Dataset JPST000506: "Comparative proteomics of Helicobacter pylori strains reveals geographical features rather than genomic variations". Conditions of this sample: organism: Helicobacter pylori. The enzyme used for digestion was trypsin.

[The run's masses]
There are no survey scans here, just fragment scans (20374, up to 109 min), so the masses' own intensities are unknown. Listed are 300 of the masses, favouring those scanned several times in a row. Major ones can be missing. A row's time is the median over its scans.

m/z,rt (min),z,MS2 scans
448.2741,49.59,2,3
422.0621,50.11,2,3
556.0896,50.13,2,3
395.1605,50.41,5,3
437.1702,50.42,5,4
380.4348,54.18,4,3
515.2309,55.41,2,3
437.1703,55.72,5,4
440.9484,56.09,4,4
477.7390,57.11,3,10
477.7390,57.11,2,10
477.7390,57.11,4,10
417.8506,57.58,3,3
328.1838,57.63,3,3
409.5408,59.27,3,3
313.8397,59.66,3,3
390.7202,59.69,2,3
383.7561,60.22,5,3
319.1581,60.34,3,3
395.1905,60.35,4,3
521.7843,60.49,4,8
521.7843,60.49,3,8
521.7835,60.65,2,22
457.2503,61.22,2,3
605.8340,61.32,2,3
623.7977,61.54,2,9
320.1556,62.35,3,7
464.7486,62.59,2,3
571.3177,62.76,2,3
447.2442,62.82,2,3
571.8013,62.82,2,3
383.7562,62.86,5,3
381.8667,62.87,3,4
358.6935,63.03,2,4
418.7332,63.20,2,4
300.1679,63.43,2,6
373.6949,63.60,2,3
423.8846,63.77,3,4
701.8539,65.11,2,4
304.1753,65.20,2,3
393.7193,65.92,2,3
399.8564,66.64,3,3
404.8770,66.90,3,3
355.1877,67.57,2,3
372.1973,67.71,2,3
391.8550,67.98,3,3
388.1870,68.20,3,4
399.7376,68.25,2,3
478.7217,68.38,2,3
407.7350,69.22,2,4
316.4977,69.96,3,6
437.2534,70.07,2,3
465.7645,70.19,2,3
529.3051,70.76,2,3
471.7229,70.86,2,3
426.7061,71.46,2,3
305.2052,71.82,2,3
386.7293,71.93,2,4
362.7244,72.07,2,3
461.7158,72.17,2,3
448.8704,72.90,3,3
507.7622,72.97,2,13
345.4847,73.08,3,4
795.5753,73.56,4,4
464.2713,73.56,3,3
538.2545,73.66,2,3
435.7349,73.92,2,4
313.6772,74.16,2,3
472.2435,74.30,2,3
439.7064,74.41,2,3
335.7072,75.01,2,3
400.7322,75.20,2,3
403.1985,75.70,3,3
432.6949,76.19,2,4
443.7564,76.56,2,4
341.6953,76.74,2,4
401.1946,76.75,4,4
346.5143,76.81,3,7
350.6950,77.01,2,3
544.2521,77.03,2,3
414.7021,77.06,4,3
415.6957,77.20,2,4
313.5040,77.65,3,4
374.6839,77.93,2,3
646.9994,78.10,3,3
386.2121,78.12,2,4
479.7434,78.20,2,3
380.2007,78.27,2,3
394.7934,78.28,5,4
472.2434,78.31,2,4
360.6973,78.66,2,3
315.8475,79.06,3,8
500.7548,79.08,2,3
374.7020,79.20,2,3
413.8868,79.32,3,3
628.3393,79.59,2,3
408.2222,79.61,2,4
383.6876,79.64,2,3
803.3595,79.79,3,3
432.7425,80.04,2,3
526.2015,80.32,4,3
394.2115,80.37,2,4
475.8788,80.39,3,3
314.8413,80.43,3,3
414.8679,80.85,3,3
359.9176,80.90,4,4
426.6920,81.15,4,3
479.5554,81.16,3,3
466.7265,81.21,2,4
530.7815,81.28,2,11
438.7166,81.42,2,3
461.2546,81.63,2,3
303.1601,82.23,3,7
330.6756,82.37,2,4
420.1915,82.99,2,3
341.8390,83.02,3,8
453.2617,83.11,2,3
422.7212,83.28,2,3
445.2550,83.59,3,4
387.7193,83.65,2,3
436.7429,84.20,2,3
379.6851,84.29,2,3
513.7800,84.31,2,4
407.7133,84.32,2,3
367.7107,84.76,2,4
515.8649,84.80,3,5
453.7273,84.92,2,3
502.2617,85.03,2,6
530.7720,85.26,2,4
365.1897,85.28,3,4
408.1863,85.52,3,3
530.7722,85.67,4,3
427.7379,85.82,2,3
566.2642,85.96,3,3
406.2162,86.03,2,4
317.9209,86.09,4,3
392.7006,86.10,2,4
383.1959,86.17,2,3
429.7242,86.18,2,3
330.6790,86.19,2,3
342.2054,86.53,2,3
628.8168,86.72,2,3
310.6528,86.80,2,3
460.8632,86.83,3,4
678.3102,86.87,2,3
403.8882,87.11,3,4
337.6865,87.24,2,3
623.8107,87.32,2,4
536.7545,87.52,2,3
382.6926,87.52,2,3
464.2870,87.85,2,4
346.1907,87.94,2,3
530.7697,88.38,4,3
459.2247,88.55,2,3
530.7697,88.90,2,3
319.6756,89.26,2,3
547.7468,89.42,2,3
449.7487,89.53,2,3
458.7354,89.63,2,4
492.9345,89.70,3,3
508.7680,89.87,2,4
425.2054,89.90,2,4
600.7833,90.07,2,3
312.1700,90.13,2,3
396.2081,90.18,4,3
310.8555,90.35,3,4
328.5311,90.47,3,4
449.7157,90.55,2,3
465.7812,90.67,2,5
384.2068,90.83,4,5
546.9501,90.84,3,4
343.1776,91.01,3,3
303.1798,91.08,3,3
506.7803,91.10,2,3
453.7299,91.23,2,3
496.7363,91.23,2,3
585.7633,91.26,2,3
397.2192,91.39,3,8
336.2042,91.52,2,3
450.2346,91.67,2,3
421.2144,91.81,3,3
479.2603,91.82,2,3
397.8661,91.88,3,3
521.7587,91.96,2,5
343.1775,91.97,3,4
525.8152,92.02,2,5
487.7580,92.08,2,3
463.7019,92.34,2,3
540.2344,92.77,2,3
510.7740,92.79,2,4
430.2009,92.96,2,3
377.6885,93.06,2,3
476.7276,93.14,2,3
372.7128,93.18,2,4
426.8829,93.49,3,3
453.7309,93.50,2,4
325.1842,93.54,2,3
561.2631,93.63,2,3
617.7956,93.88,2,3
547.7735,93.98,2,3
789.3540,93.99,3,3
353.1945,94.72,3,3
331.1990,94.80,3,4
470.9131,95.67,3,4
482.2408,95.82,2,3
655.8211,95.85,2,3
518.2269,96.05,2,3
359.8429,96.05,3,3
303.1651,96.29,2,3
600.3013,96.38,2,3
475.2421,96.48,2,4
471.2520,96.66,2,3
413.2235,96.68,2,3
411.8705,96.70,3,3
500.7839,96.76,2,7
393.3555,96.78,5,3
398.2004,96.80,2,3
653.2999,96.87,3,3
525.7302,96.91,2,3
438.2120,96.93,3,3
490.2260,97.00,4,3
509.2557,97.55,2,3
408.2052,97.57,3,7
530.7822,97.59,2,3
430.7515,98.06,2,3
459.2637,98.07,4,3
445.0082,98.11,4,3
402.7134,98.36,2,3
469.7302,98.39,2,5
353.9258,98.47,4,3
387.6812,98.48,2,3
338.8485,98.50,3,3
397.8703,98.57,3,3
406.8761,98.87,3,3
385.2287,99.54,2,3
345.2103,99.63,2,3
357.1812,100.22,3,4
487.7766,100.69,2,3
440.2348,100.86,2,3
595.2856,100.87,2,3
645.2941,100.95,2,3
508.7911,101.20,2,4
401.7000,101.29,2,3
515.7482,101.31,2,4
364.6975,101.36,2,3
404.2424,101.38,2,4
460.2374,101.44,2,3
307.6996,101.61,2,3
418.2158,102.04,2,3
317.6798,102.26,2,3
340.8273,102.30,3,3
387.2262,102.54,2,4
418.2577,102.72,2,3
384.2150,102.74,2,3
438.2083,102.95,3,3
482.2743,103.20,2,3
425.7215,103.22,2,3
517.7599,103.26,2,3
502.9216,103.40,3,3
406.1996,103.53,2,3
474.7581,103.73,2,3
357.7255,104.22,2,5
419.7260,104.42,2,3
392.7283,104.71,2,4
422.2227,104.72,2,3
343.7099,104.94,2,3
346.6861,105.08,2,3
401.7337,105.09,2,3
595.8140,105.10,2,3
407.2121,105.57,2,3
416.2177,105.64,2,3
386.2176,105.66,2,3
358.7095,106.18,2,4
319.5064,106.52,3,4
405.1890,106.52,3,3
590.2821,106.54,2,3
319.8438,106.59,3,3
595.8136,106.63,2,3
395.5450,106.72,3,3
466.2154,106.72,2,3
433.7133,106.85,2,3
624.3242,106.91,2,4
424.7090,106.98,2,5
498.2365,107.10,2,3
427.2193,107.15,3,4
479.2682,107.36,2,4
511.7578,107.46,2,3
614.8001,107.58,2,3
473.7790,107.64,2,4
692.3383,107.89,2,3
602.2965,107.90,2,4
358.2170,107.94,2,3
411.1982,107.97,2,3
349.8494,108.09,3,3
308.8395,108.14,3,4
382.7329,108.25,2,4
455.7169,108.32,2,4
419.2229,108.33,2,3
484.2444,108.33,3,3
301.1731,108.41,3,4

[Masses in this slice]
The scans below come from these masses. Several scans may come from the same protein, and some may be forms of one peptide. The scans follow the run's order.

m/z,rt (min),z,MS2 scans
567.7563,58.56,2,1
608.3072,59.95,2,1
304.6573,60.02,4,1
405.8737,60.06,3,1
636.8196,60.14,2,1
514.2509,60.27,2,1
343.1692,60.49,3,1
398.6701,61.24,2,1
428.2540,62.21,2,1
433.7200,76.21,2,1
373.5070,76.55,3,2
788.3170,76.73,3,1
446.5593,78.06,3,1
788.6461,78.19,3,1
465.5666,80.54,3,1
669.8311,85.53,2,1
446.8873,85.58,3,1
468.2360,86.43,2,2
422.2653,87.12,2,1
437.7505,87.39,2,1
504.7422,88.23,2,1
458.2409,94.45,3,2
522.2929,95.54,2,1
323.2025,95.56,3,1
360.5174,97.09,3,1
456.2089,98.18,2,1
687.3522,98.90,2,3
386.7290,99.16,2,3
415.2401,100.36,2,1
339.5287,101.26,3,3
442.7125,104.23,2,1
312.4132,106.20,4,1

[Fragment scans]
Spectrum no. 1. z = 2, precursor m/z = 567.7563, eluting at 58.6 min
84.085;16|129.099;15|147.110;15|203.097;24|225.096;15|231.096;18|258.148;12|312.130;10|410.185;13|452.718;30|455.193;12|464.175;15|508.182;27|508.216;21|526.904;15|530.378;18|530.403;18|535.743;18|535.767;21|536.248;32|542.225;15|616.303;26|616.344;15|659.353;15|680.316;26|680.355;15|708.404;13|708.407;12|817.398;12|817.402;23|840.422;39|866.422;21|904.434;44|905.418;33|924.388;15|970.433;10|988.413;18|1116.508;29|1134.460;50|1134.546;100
Fragment annotation:
- 817.398: y(7)
- 904.434: y(8)
- 452.718: y(8)(2+)
- 231.096: b(2)
- 455.193: b(4)
- 542.225: b(5)
- 988.413: b(9)
- 258.148: y(2)-H2O
- 535.767: p-CH4SO(2+)
ID: TESHSGM[+15.9949]LEK
Estimated probability: 50%
Lower-ranked matches: TESHSGM[+15.9949]IEK - 50%
Source protein: Pyridine nucleotide-disulfide oxidoreductase (B0X41_06280, A0AB36KC76)

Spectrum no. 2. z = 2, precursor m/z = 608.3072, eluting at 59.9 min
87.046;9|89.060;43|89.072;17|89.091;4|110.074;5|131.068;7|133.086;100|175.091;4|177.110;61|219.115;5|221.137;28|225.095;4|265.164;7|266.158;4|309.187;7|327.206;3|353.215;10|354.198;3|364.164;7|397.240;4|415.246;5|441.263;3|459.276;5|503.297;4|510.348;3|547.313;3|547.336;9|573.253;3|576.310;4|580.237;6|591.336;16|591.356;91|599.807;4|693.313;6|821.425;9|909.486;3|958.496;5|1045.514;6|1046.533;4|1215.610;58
Fragment annotation:
- 364.164: y(3)
- 580.237: y(5)
- 693.313: y(6)
- 821.425: y(7)
- 958.496: y(8)
- 1045.514: y(9)
- 909.486: b(9)
- 599.807: p-NH3(2+)
ID: AVSHKISEGC[+57.0215]K
Estimated probability: 90%
Source protein: Co-chaperonin GroES (groES, P0A0R3)

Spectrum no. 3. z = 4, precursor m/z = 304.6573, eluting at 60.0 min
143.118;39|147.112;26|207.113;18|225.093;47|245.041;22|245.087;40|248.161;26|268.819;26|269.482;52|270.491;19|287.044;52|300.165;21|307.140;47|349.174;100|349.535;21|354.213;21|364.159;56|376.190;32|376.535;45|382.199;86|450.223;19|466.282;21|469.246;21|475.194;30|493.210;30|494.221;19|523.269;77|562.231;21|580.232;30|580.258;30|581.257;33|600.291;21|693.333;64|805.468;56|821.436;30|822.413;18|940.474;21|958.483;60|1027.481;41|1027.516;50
The same neutral mass as scan 2, at another charge and at about the same time. Shared peaks include that scan's y(3), y(5) and y(8).
Fragment annotation:
- 147.112: y(1)
- 307.140: y(2)
- 364.159: y(3)
- 493.210: y(4)
- 580.232: y(5)
- 693.333: y(6)
- 958.483: y(8)
- 523.269: y(9)(2+)
- 349.174: y(9)(3+)
- 382.199: y(10)(3+)
- 475.194: y(4)-H2O
- 562.231: y(5)-H2O
- 940.474: y(8)-H2O
- 1027.516: y(9)-H2O
- 143.118: a(2)
ID: AVSHKISEGC[+57.0215]K
Estimated probability: 99%
Source protein: Co-chaperonin GroES (groES, P0A0R3)

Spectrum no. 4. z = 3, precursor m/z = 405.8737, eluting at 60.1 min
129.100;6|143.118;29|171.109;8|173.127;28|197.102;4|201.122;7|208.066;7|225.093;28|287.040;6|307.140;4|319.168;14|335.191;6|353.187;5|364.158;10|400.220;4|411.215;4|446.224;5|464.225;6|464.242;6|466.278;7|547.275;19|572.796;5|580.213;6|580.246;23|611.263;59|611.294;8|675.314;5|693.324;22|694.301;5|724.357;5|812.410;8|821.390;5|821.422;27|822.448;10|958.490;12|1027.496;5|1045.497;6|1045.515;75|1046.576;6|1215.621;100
Same neutral mass as scan 2, in a different charge state and at about the same time. Shared peaks include that scan's y(5), y(6), y(7), y(8) and y(9).
Fragment annotation:
- 307.140: y(2)
- 580.246: y(5)
- 693.324: y(6)
- 821.422: y(7)
- 411.215: y(7)(2+)
- 958.490: y(8)
- 1045.515: y(9)
- 572.796: y(10)(2+)
- 171.109: b(2)
- 675.314: y(6)-H2O
- 1027.496: y(9)-H2O
- 143.118: a(2)
- 1215.621: p
- 466.278: internal SHKI
ID: AVSHKISEGC[+57.0215]K
Estimated probability: 99%
Source protein: Co-chaperonin GroES (groES, P0A0R3)

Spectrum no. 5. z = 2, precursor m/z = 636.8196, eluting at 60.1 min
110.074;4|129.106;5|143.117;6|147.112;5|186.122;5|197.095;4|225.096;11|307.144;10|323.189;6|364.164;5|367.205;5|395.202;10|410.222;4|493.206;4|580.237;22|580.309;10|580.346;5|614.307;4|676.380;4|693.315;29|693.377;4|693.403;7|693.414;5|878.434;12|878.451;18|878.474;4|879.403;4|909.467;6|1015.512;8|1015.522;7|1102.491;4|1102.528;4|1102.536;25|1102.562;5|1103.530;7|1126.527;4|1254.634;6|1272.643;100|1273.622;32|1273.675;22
Relative to scan 3, the neutral mass is about 57.02 Da heavier. The peaks in common include scan 3's y(1), y(2), y(3), y(4) and y(5).
Fragment annotation:
- 147.112: y(1)
- 307.144: y(2)
- 364.164: y(3)
- 493.206: y(4)
- 580.237: y(5)
- 693.315: y(6)
- 878.434: y(7)
- 1102.528: y(9)
- 395.202: b(4)
- 580.309: b(5)
- 693.403: b(6)
- 909.467: b(8)
- 1126.527: b(10)
- 676.380: b(6)-NH3
- 143.117: a(2)
- 367.205: a(4)
ID: AVSHK[+57.0215]ISEGC[+57.0215]K
Estimated probability: 90%
Source protein: Co-chaperonin GroES (groES, P0A0R3)

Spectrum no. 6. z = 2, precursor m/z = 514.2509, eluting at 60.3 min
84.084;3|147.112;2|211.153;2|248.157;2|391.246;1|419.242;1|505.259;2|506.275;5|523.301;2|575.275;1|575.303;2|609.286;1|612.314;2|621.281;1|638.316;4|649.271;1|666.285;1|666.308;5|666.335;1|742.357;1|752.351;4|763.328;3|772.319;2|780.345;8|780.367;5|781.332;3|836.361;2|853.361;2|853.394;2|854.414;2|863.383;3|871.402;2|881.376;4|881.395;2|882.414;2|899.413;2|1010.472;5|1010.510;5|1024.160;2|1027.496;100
Fragment annotation:
- 147.112: y(1)
- 248.157: y(2)
- 772.319: y(6)
- 871.402: y(7)
- 419.242: b(3)
- 506.275: b(4)
- 666.308: b(5)
- 780.345: b(6)
- 881.395: b(7)
- 853.394: y(7)-H2O
- 649.271: b(5)-NH3
- 763.328: b(6)-NH3
- 863.383: b(7)-H2O
- 391.246: a(3)
- 752.351: a(6)
- 1027.496: p
ID: RVYSC[+57.0215]NTK
Estimated probability: 99%
Source protein: NADH-quinone oxidoreductase subunit G (EGV97_01445, A0A7Z6V1K2)

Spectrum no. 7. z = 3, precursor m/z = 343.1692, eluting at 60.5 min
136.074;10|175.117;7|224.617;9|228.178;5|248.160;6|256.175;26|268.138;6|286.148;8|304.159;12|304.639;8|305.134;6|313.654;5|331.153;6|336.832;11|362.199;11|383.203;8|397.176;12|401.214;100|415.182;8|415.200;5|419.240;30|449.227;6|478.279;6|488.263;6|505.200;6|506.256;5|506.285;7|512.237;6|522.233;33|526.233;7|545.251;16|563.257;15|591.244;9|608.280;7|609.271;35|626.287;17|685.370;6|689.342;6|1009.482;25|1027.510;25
Fragment annotation:
- 248.160: y(2)
- 362.199: y(3)
- 522.233: y(4)
- 609.271: y(5)
- 305.134: y(5)(2+)
- 256.175: b(2)
- 419.240: b(3)
- 505.200: y(4)-NH3
- 591.244: y(5)-H2O
- 488.263: b(4)-H2O
- 228.178: a(2)
- 136.074: imm Y
ID: RVYSC[+57.0215]NTK
Estimated probability: 90%
Lower-ranked matches: EREPNPER picked at isotope +1 - 5%
Source protein: NADH-quinone oxidoreductase subunit G (EGV97_01445, A0A7Z6V1K2)

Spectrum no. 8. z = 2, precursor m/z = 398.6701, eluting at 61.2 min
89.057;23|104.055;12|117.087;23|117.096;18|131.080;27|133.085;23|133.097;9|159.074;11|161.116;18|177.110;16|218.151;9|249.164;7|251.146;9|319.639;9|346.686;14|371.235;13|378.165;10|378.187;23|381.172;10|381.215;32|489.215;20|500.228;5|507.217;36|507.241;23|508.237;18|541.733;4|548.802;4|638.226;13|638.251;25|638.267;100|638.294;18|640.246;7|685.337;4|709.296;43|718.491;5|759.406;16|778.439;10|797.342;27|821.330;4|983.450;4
Fragment annotation:
- 218.151: y(2)
- 378.187: y(3)
- 507.217: y(4)
- 638.267: y(5)
- 319.639: y(5)(2+)
- 709.296: y(6)
- 159.074: b(2)
- 489.215: y(4)-H2O
- 131.080: a(2)
- 104.055: imm M
ID: SAMEC[+57.0215]AK
Estimated probability: 98%
Source protein: Orotate phosphoribosyltransferase (pyrE, A0A1A9HBE0)

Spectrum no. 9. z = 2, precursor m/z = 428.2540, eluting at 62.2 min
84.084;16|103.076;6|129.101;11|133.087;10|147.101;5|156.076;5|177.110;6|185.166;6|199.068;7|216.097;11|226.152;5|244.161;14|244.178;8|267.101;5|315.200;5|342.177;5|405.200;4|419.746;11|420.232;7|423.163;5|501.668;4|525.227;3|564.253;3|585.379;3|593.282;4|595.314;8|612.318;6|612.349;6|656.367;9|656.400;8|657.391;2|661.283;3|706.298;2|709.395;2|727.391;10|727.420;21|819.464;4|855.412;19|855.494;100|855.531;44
Fragment annotation:
- 244.161: y(2)
- 315.200: y(3)
- 656.367: y(6)
- 612.349: b(6)
- 709.395: b(7)
- 129.101: y(1)-H2O
- 226.152: y(2)-H2O
- 595.314: b(6)-NH3
- 419.746: p-NH3(2+)
- 855.494: p
ID: KANLNAPK
Estimated probability: 90%
Source protein: Large ribosomal subunit protein bL35 (rpmI, P66269)

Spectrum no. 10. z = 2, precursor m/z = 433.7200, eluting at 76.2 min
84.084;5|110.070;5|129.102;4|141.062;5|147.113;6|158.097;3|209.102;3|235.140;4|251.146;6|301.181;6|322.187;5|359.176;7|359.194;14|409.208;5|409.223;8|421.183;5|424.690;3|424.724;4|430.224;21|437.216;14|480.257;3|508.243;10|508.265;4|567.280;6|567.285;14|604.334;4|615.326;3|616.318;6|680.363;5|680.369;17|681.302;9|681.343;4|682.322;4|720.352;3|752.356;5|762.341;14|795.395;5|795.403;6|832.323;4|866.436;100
Fragment annotation:
- 147.113: y(1)
- 359.194: y(3)
- 430.224: y(4)
- 567.285: y(5)
- 680.369: y(6)
- 795.403: y(7)
- 437.216: b(4)
- 508.243: b(5)
- 129.102: y(1)-H2O
- 480.257: a(5)
- 424.724: p-H2O(2+)
- 866.436: p
- 322.187: internal LHA
- 421.183: internal HAPD
- 110.070: imm H
ID: ADLHAPDK
Estimated probability: 99%
Source protein: NADH-quinone oxidoreductase subunit G (EGV97_01445, A0A7Z6V1K2)

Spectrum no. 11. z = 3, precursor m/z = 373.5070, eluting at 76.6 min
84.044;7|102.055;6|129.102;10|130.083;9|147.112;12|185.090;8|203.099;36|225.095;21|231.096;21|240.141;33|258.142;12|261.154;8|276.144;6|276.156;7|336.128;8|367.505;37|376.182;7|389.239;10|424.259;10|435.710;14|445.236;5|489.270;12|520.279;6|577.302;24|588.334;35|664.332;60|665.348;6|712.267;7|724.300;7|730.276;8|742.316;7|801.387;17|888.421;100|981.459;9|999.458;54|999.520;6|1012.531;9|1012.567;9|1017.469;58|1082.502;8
Fragment annotation:
- 147.112: y(1)
- 276.156: y(2)
- 389.239: y(3)
- 520.279: y(4)
- 577.302: y(5)
- 664.332: y(6)
- 801.387: y(7)
- 888.421: y(8)
- 1017.469: y(9)
- 231.096: b(2)
- 730.276: b(7)
- 129.102: y(1)-H2O
- 258.142: y(2)-H2O
- 435.710: y(8)-H2O(2+)
- 999.458: y(9)-H2O
- 712.267: b(7)-H2O
- 203.099: a(2)
- 367.505: p-H2O(3+)
- 84.044: imm E-H2O
- 102.055: imm E
ID: TESHSGMLEK
Estimated probability: 50%
Lower-ranked matches: TESHSGMIEK - 50%
Source protein: Pyridine nucleotide-disulfide oxidoreductase (B0X41_06280, A0AB36KC76)

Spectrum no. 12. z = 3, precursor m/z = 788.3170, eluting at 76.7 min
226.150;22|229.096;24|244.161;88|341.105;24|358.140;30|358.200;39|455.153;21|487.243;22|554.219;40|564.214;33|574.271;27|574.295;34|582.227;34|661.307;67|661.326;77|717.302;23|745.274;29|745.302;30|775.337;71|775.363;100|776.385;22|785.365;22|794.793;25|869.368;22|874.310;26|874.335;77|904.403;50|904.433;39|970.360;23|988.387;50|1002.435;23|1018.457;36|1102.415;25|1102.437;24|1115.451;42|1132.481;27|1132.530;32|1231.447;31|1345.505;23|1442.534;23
Fragment annotation:
- 244.161: y(2)
- 487.243: y(4)
- 661.307: y(6)
- 775.363: y(7)
- 904.403: y(8)
- 1018.457: y(9)
- 1132.481: y(10)
- 582.227: b(5)
- 745.302: b(6)
- 874.335: b(7)
- 988.387: b(8)
- 1102.415: b(9)
- 1231.447: b(10)
- 1345.505: b(11)
- 794.793: b(13)(2+)
- 1115.451: y(10)-NH3
- 564.214: b(5)-H2O
- 970.360: b(8)-H2O
- 1442.534: b(12)-NH3
- 229.096: internal NN
ID: TDNNHYENNENNENSSENPK
Estimated probability: 99%
Source protein: Ribonuclease J (rnj, A0A7K1P1Y9)

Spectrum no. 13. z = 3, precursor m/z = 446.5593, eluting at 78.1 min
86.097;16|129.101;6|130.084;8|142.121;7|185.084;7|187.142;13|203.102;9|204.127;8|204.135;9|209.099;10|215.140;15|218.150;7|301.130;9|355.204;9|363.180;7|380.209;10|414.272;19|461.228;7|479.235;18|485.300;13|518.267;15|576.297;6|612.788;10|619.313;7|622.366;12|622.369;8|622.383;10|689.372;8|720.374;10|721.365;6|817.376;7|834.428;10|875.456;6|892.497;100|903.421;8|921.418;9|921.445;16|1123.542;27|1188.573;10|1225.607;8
Fragment annotation:
- 218.150: y(2)
- 355.204: y(3)
- 518.267: y(4)
- 619.313: y(5)
- 720.374: y(6)
- 921.445: y(8)
- 461.228: y(8)(2+)
- 1123.542: y(10)
- 612.788: y(11)(2+)
- 215.140: b(2)
- 129.101: y(1)-H2O
- 130.084: y(1)-NH3
- 817.376: y(7)-NH3
- 903.421: y(8)-H2O
- 187.142: a(2)
- 86.097: imm L/I
ID: ITTTSNTTYHAK
Estimated probability: 99%
Source protein: Pyridine nucleotide-disulfide oxidoreductase (B0X41_06280, A0AB36KC76)
Probably co-isolated: GNVHAPIGK (2+), giving y(2) 204.135, y(4) 414.272, b(5) 479.235, y(6) 622.369, b(7) 689.372

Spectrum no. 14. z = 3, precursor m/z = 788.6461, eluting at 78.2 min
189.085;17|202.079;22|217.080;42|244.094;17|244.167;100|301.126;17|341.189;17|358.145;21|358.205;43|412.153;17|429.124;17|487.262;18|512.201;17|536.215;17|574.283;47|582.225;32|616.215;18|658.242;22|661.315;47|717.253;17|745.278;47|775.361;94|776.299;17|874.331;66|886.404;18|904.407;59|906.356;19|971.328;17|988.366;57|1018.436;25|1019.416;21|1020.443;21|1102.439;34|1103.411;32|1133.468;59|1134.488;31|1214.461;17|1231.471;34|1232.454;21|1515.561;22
Fragment annotation:
- 244.167: y(2)
- 358.205: y(3)
- 574.283: y(5)
- 661.315: y(6)
- 775.361: y(7)
- 904.407: y(8)
- 1019.416: y(9)
- 1133.468: y(10)
- 217.080: b(2)
- 582.225: b(5)
- 745.278: b(6)
- 874.331: b(7)
- 988.366: b(8)
- 1102.439: b(9)
- 1231.471: b(10)
- 886.404: y(8)-H2O
- 189.085: a(2)
- 244.094: internal EN
ID: TDNNHYENNENN[+0.9840]ENSSENPK
Estimated probability: 45%
Lower-ranked matches: TDNNHYENNEN[+0.9840]NENSSENPK - 25%; TDNNHYENNENNENSSENPK picked at isotope +1 - 20%; TDNNHYENN[+0.9840]ENNENSSENPK - 10%
Source protein: Ribonuclease J (rnj, A0A7K1P1Y9)

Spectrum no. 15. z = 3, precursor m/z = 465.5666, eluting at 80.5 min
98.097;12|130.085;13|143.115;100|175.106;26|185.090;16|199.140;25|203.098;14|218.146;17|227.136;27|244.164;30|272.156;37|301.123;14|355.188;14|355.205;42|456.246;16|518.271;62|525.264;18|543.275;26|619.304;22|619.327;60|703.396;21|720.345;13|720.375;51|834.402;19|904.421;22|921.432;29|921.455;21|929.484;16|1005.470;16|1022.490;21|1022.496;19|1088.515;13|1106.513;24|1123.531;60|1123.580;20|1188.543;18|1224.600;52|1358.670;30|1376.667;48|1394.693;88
Relative to scan 13, this peptide measures about 57.02 Da heavier. Shared peaks include scan 13's y(2), y(3), y(4), y(5), y(6), y(8) and y(10). Moved by the same mass: that scan's b(2) to 272.156.
Fragment annotation:
- 218.146: y(2)
- 355.205: y(3)
- 518.271: y(4)
- 619.327: y(5)
- 720.375: y(6)
- 834.402: y(7)
- 921.432: y(8)
- 1022.490: y(9)
- 1123.531: y(10)
- 1224.600: y(11)
- 272.156: b(2)
- 130.085: y(1)-NH3
- 904.421: y(8)-NH3
- 1005.470: y(9)-NH3
- 1106.513: y(10)-NH3
- 456.246: b(4)-H2O
- 543.275: b(5)-H2O
- 143.115: a(1)
- 244.164: a(2)
ID: [+57.0215]-ITTTSNTTYHAK
Estimated probability: 80%
Source protein: Pyridine nucleotide-disulfide oxidoreductase (B0X41_06280, A0AB36KC76), if the peptide is right

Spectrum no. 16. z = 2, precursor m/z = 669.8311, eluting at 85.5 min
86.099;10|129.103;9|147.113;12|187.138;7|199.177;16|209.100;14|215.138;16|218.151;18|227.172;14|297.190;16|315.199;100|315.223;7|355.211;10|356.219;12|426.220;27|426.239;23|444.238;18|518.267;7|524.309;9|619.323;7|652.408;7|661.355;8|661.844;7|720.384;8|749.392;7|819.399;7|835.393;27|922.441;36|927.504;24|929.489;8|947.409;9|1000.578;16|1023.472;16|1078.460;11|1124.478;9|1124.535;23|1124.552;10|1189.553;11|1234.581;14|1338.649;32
Against scan 13, the neutral mass is about 0.99 Da heavier. Shared peaks include scan 13's b(2), y(2), y(3), y(4) and y(5). Shifted by that mass: that scan's y(8) to 922.441, y(10) to 1124.535.
Fragment annotation:
- 147.113: y(1)
- 218.151: y(2)
- 355.211: y(3)
- 518.267: y(4)
- 619.323: y(5)
- 835.393: y(7)
- 922.441: y(8)
- 1023.472: y(9)
- 1124.535: y(10)
- 215.138: b(2)
- 129.103: y(1)-H2O
- 86.099: imm L/I
ID: ITTTSN[+0.9840]TTYHAK
Estimated probability: 95%
Source protein: Pyridine nucleotide-disulfide oxidoreductase (B0X41_06280, A0AB36KC76)

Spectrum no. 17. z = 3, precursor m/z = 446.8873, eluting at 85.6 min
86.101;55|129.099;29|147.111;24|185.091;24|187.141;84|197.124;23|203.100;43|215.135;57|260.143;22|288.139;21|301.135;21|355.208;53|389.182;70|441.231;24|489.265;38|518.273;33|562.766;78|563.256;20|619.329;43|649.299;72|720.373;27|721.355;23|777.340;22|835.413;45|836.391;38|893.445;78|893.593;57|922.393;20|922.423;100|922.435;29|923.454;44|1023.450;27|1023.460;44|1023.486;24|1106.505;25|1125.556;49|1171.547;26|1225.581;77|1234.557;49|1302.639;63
Same neutral mass as scan 16, at another charge and at about the same time. Recurring here: that scan's b(2), y(1), y(3), y(4), y(5), y(8) and y(9).
Fragment annotation:
- 147.111: y(1)
- 355.208: y(3)
- 518.273: y(4)
- 619.329: y(5)
- 720.373: y(6)
- 922.423: y(8)
- 1023.486: y(9)
- 562.766: y(10)(2+)
- 1225.581: y(11)
- 215.135: b(2)
- 1106.505: y(10)-H2O
- 187.141: a(2)
ID: ITTTSN[+0.9840]TTYHAK
Estimated probability: 90%
Source protein: Pyridine nucleotide-disulfide oxidoreductase (B0X41_06280, A0AB36KC76)

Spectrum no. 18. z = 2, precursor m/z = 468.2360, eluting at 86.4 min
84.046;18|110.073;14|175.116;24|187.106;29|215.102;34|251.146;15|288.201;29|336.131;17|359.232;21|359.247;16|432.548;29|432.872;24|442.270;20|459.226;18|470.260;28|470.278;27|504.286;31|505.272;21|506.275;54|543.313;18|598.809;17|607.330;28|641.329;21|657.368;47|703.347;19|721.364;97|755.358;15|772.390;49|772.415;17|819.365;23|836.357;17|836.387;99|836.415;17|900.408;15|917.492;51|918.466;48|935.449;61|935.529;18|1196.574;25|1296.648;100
Fragment annotation:
- 175.116: y(1)
- 288.201: y(2)
- 359.247: y(3)
- 506.275: y(4)
- 607.330: y(5)
- 721.364: y(6)
- 836.387: y(7)
- 215.102: b(2)
- 657.368: y(6)-CH4SO
- 703.347: y(6)-H2O
- 772.390: y(7)-CH4SO
- 819.365: y(7)-NH3
- 187.106: a(2)
- 459.226: p-H2O(2+)
ID: VDNTM[+15.9949]ALR
Estimated probability: 90%
Source protein: Orotate phosphoribosyltransferase (pyrE, A0A1A9HBE0)

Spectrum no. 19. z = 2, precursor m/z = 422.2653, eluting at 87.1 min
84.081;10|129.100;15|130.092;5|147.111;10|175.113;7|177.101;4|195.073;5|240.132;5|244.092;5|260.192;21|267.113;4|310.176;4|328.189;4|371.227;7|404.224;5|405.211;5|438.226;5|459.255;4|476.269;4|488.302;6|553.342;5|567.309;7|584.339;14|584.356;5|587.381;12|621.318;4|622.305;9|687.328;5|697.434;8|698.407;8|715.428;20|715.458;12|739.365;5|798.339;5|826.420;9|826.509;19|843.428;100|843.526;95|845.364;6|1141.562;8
Fragment annotation:
- 147.111: y(1)
- 260.192: y(2)
- 488.302: y(4)
- 587.381: y(5)
- 715.428: y(6)
- 584.339: b(5)
- 697.434: b(6)
- 129.100: y(1)-H2O
- 371.227: y(3)-H2O
- 698.407: y(6)-NH3
- 240.132: b(2)-NH3
- 567.309: b(5)-NH3
- 843.526: p
- 84.081: imm K-NH3
ID: KQVVELK
Estimated probability: 99%
Source protein: Pyridine nucleotide-disulfide oxidoreductase (B0X41_06280, A0AB36KC76)

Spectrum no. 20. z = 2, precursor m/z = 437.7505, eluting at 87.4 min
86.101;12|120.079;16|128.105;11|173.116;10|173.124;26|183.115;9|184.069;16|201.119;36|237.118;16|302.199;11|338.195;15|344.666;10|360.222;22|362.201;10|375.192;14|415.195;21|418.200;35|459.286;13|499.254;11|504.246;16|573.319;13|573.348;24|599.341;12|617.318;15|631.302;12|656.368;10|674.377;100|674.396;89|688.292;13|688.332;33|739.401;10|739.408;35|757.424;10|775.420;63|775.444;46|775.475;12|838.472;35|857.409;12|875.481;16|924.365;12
Fragment annotation:
- 360.222: y(3)
- 459.286: y(4)
- 573.319: y(5)
- 674.377: y(6)
- 775.420: y(7)
- 201.119: b(2)
- 656.368: y(6)-H2O
- 757.424: y(7)-H2O
- 183.115: b(2)-H2O
- 173.124: a(2)
ID: VTTNVNVK
Estimated probability: 60%
Source protein: a variant or close relative of DUF3971 domain-containing protein (F7218_05790, A0A7K1P0Y6), if the peptide is right

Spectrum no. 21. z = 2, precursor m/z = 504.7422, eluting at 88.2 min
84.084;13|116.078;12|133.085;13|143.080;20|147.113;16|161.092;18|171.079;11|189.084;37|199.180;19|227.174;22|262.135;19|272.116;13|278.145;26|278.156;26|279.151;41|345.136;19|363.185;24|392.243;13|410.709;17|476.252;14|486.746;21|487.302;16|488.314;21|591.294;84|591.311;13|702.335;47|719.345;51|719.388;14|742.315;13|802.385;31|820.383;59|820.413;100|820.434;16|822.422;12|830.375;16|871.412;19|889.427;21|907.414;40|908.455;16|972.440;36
Fragment annotation:
- 147.113: y(1)
- 262.135: y(2)
- 363.185: y(3)
- 591.294: y(5)
- 719.345: y(6)
- 820.413: y(7)
- 410.709: y(7)(2+)
- 907.414: y(8)
- 189.084: b(2)
- 702.335: y(6)-NH3
- 802.385: y(7)-H2O
- 889.427: y(8)-H2O
- 171.079: b(2)-H2O
- 161.092: a(2)
- 345.136: internal TQD
ID: TSTQDLTDK
Estimated probability: 99%
Source protein: Flagellar motor switch protein FliG (fliG, A0A7K1NYP5)

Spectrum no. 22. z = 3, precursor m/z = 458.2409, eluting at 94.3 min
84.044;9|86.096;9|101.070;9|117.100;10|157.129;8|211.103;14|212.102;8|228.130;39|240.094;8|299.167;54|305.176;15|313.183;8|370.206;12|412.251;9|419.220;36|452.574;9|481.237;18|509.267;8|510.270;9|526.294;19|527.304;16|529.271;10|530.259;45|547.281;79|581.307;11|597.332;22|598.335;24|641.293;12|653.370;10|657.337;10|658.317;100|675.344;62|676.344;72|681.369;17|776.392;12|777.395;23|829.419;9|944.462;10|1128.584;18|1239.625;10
Fragment annotation:
- 305.176: y(3)
- 419.220: y(4)
- 547.281: y(5)
- 675.344: y(6)
- 776.392: y(7)
- 481.237: y(9)(2+)
- 228.130: b(2)
- 299.167: b(3)
- 412.251: b(4)
- 526.294: b(5)
- 597.332: b(6)
- 529.271: y(5)-H2O
- 530.259: y(5)-NH3
- 657.337: y(6)-H2O
- 658.317: y(6)-NH3
- 829.419: y(8)-H2O
- 944.462: y(9)-NH3
- 1128.584: y(11)-NH3
- 211.103: b(2)-NH3
- 509.267: b(5)-NH3
- 681.369: b(7)-NH3
- 452.574: p-NH3(3+)
- 313.183: internal QAL
- 370.206: internal ALNA
- 84.044: imm Q-NH3
- 86.096: imm L/I
- 101.070: imm Q
ID: VQALNATQQNSAK
Estimated probability: 99%
Source protein: Protein disulfide-isomerase DsbK (dsbK, A0A7K1NYD7)

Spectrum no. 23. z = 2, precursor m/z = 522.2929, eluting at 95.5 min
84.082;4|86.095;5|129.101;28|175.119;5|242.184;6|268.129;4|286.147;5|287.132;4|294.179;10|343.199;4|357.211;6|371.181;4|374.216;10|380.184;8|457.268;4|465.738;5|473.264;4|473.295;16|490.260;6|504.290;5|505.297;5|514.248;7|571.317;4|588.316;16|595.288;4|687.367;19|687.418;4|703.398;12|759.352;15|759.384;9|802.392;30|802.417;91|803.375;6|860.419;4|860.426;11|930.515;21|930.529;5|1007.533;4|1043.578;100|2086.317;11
Fragment annotation:
- 175.119: y(1)
- 374.216: y(3)
- 588.316: y(5)
- 687.367: y(6)
- 802.417: y(7)
- 930.515: y(8)
- 242.184: b(2)
- 357.211: b(3)
- 571.317: b(5)
- 286.147: y(2)-NH3
- 343.199: internal KDV
- 84.082: imm K-NH3
- 86.095: imm L/I
ID: IKDVDVAQR
Estimated probability: 99%
Source protein: Flagellar motor switch protein FliG (fliG, A0A7K1NYP5)

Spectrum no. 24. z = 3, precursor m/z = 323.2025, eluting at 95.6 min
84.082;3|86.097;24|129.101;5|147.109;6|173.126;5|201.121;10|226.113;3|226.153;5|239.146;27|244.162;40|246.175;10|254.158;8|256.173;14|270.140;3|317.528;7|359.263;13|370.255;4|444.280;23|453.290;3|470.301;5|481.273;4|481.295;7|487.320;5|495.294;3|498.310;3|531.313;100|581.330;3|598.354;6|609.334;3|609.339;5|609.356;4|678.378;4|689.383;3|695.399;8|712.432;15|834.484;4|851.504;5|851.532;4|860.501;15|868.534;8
Fragment annotation:
- 147.109: y(1)
- 246.175: y(2)
- 359.263: y(3)
- 487.320: y(4)
- 244.162: y(4)(2+)
- 712.432: y(6)
- 868.534: y(7)
- 256.173: b(2)
- 481.295: b(4)
- 609.339: b(5)
- 129.101: y(1)-H2O
- 470.301: y(4)-NH3
- 598.354: y(5)-NH3
- 695.399: y(6)-NH3
- 851.504: y(7)-NH3
- 239.146: b(2)-NH3
- 453.290: a(4)
- 317.528: p-NH3(3+)
- 254.158: internal RP
- 84.082: imm K-NH3
- 86.097: imm L/I
ID: VRPQQLVK
Estimated probability: 95%
Source protein: Inter-alpha-trypsin inhibitor heavy chain H4 (ITIH4, Q3T052, Bos taurus), a common contaminant

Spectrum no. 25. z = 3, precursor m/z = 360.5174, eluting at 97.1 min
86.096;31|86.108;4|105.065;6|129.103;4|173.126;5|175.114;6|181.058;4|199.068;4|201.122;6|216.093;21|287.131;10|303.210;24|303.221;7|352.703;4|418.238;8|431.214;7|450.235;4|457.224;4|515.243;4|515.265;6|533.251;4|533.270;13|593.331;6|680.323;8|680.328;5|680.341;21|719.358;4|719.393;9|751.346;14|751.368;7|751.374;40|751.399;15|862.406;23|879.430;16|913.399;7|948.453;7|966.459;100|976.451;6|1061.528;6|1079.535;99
Fragment annotation:
- 303.210: y(2)
- 418.238: y(3)
- 533.270: y(4)
- 680.341: y(5)
- 751.374: y(6)
- 879.430: y(7)
- 966.459: y(8)
- 201.122: b(2)
- 515.265: y(4)-H2O
- 862.406: y(7)-NH3
- 431.214: y(7)-H2O(2+)
- 948.453: y(8)-H2O
- 173.126: a(2)
- 86.096: imm L/I
ID: ISQAFDDKR
Estimated probability: 99%
Source protein: R4 protein (RGC53_06980, A0AAW8XEC0)

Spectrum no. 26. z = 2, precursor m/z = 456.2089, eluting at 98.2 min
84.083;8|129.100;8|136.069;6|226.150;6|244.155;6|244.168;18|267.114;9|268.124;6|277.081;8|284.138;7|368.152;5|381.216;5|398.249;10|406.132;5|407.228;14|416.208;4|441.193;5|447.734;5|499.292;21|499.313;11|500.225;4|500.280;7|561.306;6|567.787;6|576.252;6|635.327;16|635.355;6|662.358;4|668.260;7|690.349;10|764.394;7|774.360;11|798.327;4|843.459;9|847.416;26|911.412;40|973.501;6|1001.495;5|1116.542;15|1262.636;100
Fragment annotation:
- 244.168: y(2)
- 407.228: y(3)
- 635.355: y(5)
- 764.394: y(6)
- 277.081: b(2)
- 406.132: b(3)
- 668.260: b(5)
ID: M[+15.9949]EEVYPK
Estimated probability: 90%
Source protein: Acetone carboxylase subunit gamma (DB721_02825, A0A2T6SBR8)

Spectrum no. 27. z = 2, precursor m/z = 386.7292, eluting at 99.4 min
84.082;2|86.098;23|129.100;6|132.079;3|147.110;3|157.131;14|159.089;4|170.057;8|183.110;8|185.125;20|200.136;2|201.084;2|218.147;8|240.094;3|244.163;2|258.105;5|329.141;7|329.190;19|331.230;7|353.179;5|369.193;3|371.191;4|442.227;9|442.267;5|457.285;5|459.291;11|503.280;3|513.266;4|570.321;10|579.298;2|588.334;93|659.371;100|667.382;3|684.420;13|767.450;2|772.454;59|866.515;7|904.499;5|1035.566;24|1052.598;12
Fragment annotation:
- 147.110: y(1)
- 218.147: y(2)
- 331.230: y(3)
- 459.291: y(4)
- 588.334: y(5)
- 659.371: y(6)
- 185.125: b(2)
- 442.227: b(4)
- 129.100: y(1)-H2O
- 200.136: y(2)-H2O
- 442.267: y(4)-NH3
- 570.321: y(5)-H2O
- 157.131: a(2)
- 772.454: p
- 201.084: internal AE
- 240.094: internal EQ-H2O
- 258.105: internal EQ
- 329.141: internal AEQ
- 353.179: internal EQL-H2O
- 371.191: internal EQL
- 84.082: imm K-NH3
- 86.098: imm L/I
ID: LAEQLAK
Estimated probability: 99%
Source protein: Orotate phosphoribosyltransferase (pyrE, A0A1A9HBE0)

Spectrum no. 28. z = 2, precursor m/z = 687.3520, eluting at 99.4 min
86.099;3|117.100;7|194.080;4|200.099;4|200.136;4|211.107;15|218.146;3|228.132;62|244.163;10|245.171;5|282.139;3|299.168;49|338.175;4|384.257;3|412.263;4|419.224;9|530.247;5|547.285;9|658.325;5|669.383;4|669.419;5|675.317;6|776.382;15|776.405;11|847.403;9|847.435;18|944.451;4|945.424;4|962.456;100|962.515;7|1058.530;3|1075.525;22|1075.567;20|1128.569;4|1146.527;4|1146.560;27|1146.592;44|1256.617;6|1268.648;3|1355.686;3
Compared with scan 22, this peptide measures about 0.99 Da heavier. The peaks in common include that scan's b(2), b(3), y(4), y(5) and y(7).
Fragment annotation:
- 218.146: y(2)
- 419.224: y(4)
- 547.285: y(5)
- 338.175: y(6)(2+)
- 776.382: y(7)
- 847.435: y(8)
- 962.456: y(9)
- 1075.525: y(10)
- 1146.560: y(11)
- 228.132: b(2)
- 299.168: b(3)
- 412.263: b(4)
- 530.247: y(5)-NH3
- 658.325: y(6)-NH3
- 944.451: y(9)-H2O
- 945.424: y(9)-NH3
- 1058.530: y(10)-NH3
- 1128.569: y(11)-H2O
- 1256.617: y(12)-H2O
- 211.107: b(2)-NH3
- 200.136: a(2)
- 384.257: a(4)
- 86.099: imm L/I
ID: VQALN[+0.9840]ATQQNSAK
Estimated probability: 99%
Source protein: Protein disulfide-isomerase DsbK (dsbK, A0A7K1NYD7)

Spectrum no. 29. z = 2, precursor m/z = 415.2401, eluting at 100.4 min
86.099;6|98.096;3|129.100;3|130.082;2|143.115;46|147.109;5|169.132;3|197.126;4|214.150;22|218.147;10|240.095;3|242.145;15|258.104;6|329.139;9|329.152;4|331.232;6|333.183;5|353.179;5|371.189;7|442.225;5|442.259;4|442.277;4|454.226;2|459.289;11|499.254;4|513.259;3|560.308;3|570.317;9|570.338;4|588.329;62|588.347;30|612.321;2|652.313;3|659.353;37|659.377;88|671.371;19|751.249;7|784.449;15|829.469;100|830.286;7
Against scan 27, this peptide measures about 57.02 Da heavier. The peaks in common include that scan's y(1), y(2), y(3), y(4), y(5) and y(6). Moved by the same mass: scan 27's b(2) to 242.145, b(4) to 499.254.
Fragment annotation:
- 147.109: y(1)
- 218.147: y(2)
- 331.232: y(3)
- 459.289: y(4)
- 588.329: y(5)
- 659.377: y(6)
- 242.145: b(2)
- 371.189: b(3)
- 499.254: b(4)
- 612.321: b(5)
- 129.100: y(1)-H2O
- 442.259: y(4)-NH3
- 570.317: y(5)-H2O
- 353.179: b(3)-H2O
- 143.115: a(1)
- 214.150: a(2)
- 829.469: p
- 442.225: internal AEQL
- 86.099: imm L/I
ID: [+57.0215]-LAEQLAK
Estimated probability: 80%
Source protein: Orotate phosphoribosyltransferase (pyrE, A0A1A9HBE0), if the peptide is right

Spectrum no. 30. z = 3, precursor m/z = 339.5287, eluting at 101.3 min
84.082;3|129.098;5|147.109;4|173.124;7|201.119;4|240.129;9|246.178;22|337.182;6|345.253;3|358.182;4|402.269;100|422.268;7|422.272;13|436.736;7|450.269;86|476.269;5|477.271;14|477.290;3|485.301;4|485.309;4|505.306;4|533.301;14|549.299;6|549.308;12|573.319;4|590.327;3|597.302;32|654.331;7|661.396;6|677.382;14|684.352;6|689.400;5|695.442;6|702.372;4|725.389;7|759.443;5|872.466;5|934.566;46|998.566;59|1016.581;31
Fragment annotation:
- 246.178: y(2)
- 345.253: y(3)
- 402.269: y(4)
- 549.308: y(5)
- 759.443: y(7)
- 485.309: y(5)-CH4SO
- 695.442: y(7)-CH4SO
- 337.182: b(3)-H2O
- 450.269: b(4)-H2O
- 597.302: b(5)-H2O
- 654.331: b(6)-H2O
- 1016.581: p
- 358.182: internal PLM[+15.9949]
- 84.082: imm K-NH3
ID: EKPLM[+15.9949]GVVK
Estimated probability: 99%
Source protein: Co-chaperonin GroES (groES, P0A0R3)

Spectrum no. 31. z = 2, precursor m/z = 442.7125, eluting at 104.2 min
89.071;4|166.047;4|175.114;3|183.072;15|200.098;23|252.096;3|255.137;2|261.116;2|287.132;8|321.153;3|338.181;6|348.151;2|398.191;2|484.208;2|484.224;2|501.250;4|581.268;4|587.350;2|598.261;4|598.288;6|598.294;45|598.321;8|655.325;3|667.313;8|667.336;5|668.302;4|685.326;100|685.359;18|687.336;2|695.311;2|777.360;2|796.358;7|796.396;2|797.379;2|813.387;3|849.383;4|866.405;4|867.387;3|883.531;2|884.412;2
Fragment annotation:
- 338.181: y(2)
- 501.250: y(3)
- 598.294: y(4)
- 685.326: y(5)
- 813.387: y(6)
- 287.132: b(3)
- 321.153: y(2)-NH3
- 484.224: y(3)-NH3
- 581.268: y(4)-NH3
- 667.313: y(5)-H2O
- 668.302: y(5)-NH3
- 796.358: y(6)-NH3
- 398.191: y(6)-H2O(2+)
ID: AQSPYYR
Estimated probability: 99%
Source protein: Dentin sialophosphopreproprotein (F7218_01960, A0A7K1NZ44)

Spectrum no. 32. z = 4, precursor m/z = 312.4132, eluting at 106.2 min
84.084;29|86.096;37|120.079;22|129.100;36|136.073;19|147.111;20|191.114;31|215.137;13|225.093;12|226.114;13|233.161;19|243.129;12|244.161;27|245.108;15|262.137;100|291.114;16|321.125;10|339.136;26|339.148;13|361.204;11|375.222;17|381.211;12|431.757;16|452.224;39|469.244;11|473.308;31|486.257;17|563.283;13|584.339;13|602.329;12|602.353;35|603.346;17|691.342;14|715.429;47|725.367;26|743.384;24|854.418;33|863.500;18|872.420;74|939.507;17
Fragment annotation:
- 147.111: y(1)
- 262.137: y(2)
- 375.222: y(3)
- 225.093: b(2)
- 339.136: b(3)
- 452.224: b(4)
- 743.384: b(6)
- 872.420: b(7)
- 129.100: y(1)-H2O
- 245.108: y(2)-NH3
- 486.257: y(4)-H2O
- 321.125: b(3)-H2O
- 563.283: b(5)-NH3
- 725.367: b(6)-H2O
- 854.418: b(7)-H2O
- 86.096: imm L/I
- 136.073: imm Y
ID: HSNIKYELDK
Estimated probability: 99%
Source protein: Inorganic pyrophosphatase (ppa, P56153)

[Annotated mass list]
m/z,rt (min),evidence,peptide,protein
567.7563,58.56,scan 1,TESHSGM[+15.9949]LEK (I or L uncertain),Pyridine nucleotide-disulfide oxidoreductase (A0AB36KC76)
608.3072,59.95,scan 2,AVSHKISEGC[+57.0215]K,groES
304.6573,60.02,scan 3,AVSHKISEGC[+57.0215]K,groES
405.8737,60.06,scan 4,AVSHKISEGC[+57.0215]K,groES
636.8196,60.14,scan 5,AVSHK[+57.0215]ISEGC[+57.0215]K,groES
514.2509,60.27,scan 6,RVYSC[+57.0215]NTK,NADH-quinone oxidoreductase subunit G (A0A7Z6V1K2)
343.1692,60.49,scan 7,RVYSC[+57.0215]NTK,NADH-quinone oxidoreductase subunit G (A0A7Z6V1K2)
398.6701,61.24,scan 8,SAMEC[+57.0215]AK,pyrE
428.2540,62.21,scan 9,KANLNAPK,rpmI
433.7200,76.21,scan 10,ADLHAPDK,NADH-quinone oxidoreductase subunit G (A0A7Z6V1K2)
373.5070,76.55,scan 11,TESHSGMLEK (I or L uncertain),Pyridine nucleotide-disulfide oxidoreductase (A0AB36KC76)
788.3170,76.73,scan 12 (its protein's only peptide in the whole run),TDNNHYENNENNENSSENPK,rnj (rests on one peptide)
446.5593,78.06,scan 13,ITTTSNTTYHAK,Pyridine nucleotide-disulfide oxidoreductase (A0AB36KC76)
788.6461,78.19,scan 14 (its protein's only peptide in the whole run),TDNNHYENNENN[+0.9840]ENSSENPK (modification uncertain),rnj (rests on one peptide)
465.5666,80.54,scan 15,[+57.0215]-ITTTSNTTYHAK (uncertain),"Pyridine nucleotide-disulfide oxidoreductase (A0AB36KC76), if the peptide is right"
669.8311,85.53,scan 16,ITTTSN[+0.9840]TTYHAK,Pyridine nucleotide-disulfide oxidoreductase (A0AB36KC76)
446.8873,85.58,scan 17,ITTTSN[+0.9840]TTYHAK,Pyridine nucleotide-disulfide oxidoreductase (A0AB36KC76)
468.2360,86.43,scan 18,VDNTM[+15.9949]ALR,pyrE
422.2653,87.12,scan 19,KQVVELK,Pyridine nucleotide-disulfide oxidoreductase (A0AB36KC76)
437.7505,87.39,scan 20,VTTNVNVK (uncertain),"a variant or close relative of DUF3971 domain-containing protein (A0A7K1P0Y6), if the peptide is right"
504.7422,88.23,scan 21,TSTQDLTDK,fliG
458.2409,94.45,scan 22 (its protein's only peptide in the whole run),VQALNATQQNSAK,dsbK (rests on one peptide)
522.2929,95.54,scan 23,IKDVDVAQR,fliG
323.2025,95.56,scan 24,VRPQQLVK,"ITIH4 of Bos taurus, a contaminant"
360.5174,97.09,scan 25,ISQAFDDKR,R4 protein (A0AAW8XEC0)
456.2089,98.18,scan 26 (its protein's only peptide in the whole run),M[+15.9949]EEVYPK,Acetone carboxylase subunit gamma (A0A2T6SBR8) (rests on one peptide)
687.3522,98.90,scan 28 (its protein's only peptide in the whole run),VQALN[+0.9840]ATQQNSAK,dsbK (rests on one peptide)
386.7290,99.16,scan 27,LAEQLAK,pyrE
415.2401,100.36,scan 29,[+57.0215]-LAEQLAK (uncertain),"pyrE, if the peptide is right"
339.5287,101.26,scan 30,EKPLM[+15.9949]GVVK,groES
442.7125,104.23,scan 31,AQSPYYR,Dentin sialophosphopreproprotein (A0A7K1NZ44)
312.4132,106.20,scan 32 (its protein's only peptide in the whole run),HSNIKYELDK,ppa (rests on one peptide)

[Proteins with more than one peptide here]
- Scans 1, 11, 13, 16, 17 and 19: 3 peptides of Pyridine nucleotide-disulfide oxidoreductase (B0X41_06280, A0AB36KC76). These scans cover residues 38-47, 61-67 and 113-124 of its 324 residues. Scan 15 may belong here too.
- Scans 2, 3, 4, 5 and 30: 2 peptides of Co-chaperonin GroES (groES, P0A0R3). These scans cover residues 33-52 of its 118 residues.
- Scans 6, 7 and 10: 2 peptides of NADH-quinone oxidoreductase subunit G (EGV97_01445, A0A7Z6V1K2). These scans cover residues 56-63 and 167-174 of its 854 residues.
- Scans 8, 18 and 27: 3 peptides of Orotate phosphoribosyltransferase (pyrE, A0A1A9HBE0). These scans cover residues 41-47, 91-98 and 121-127 of its 201 residues. Scan 29 may belong here too.
- Scans 21 and 23: 2 peptides of Flagellar motor switch protein FliG (fliG, A0A7K1NYP5). These scans cover residues 277-285 and 310-318 of its 343 residues.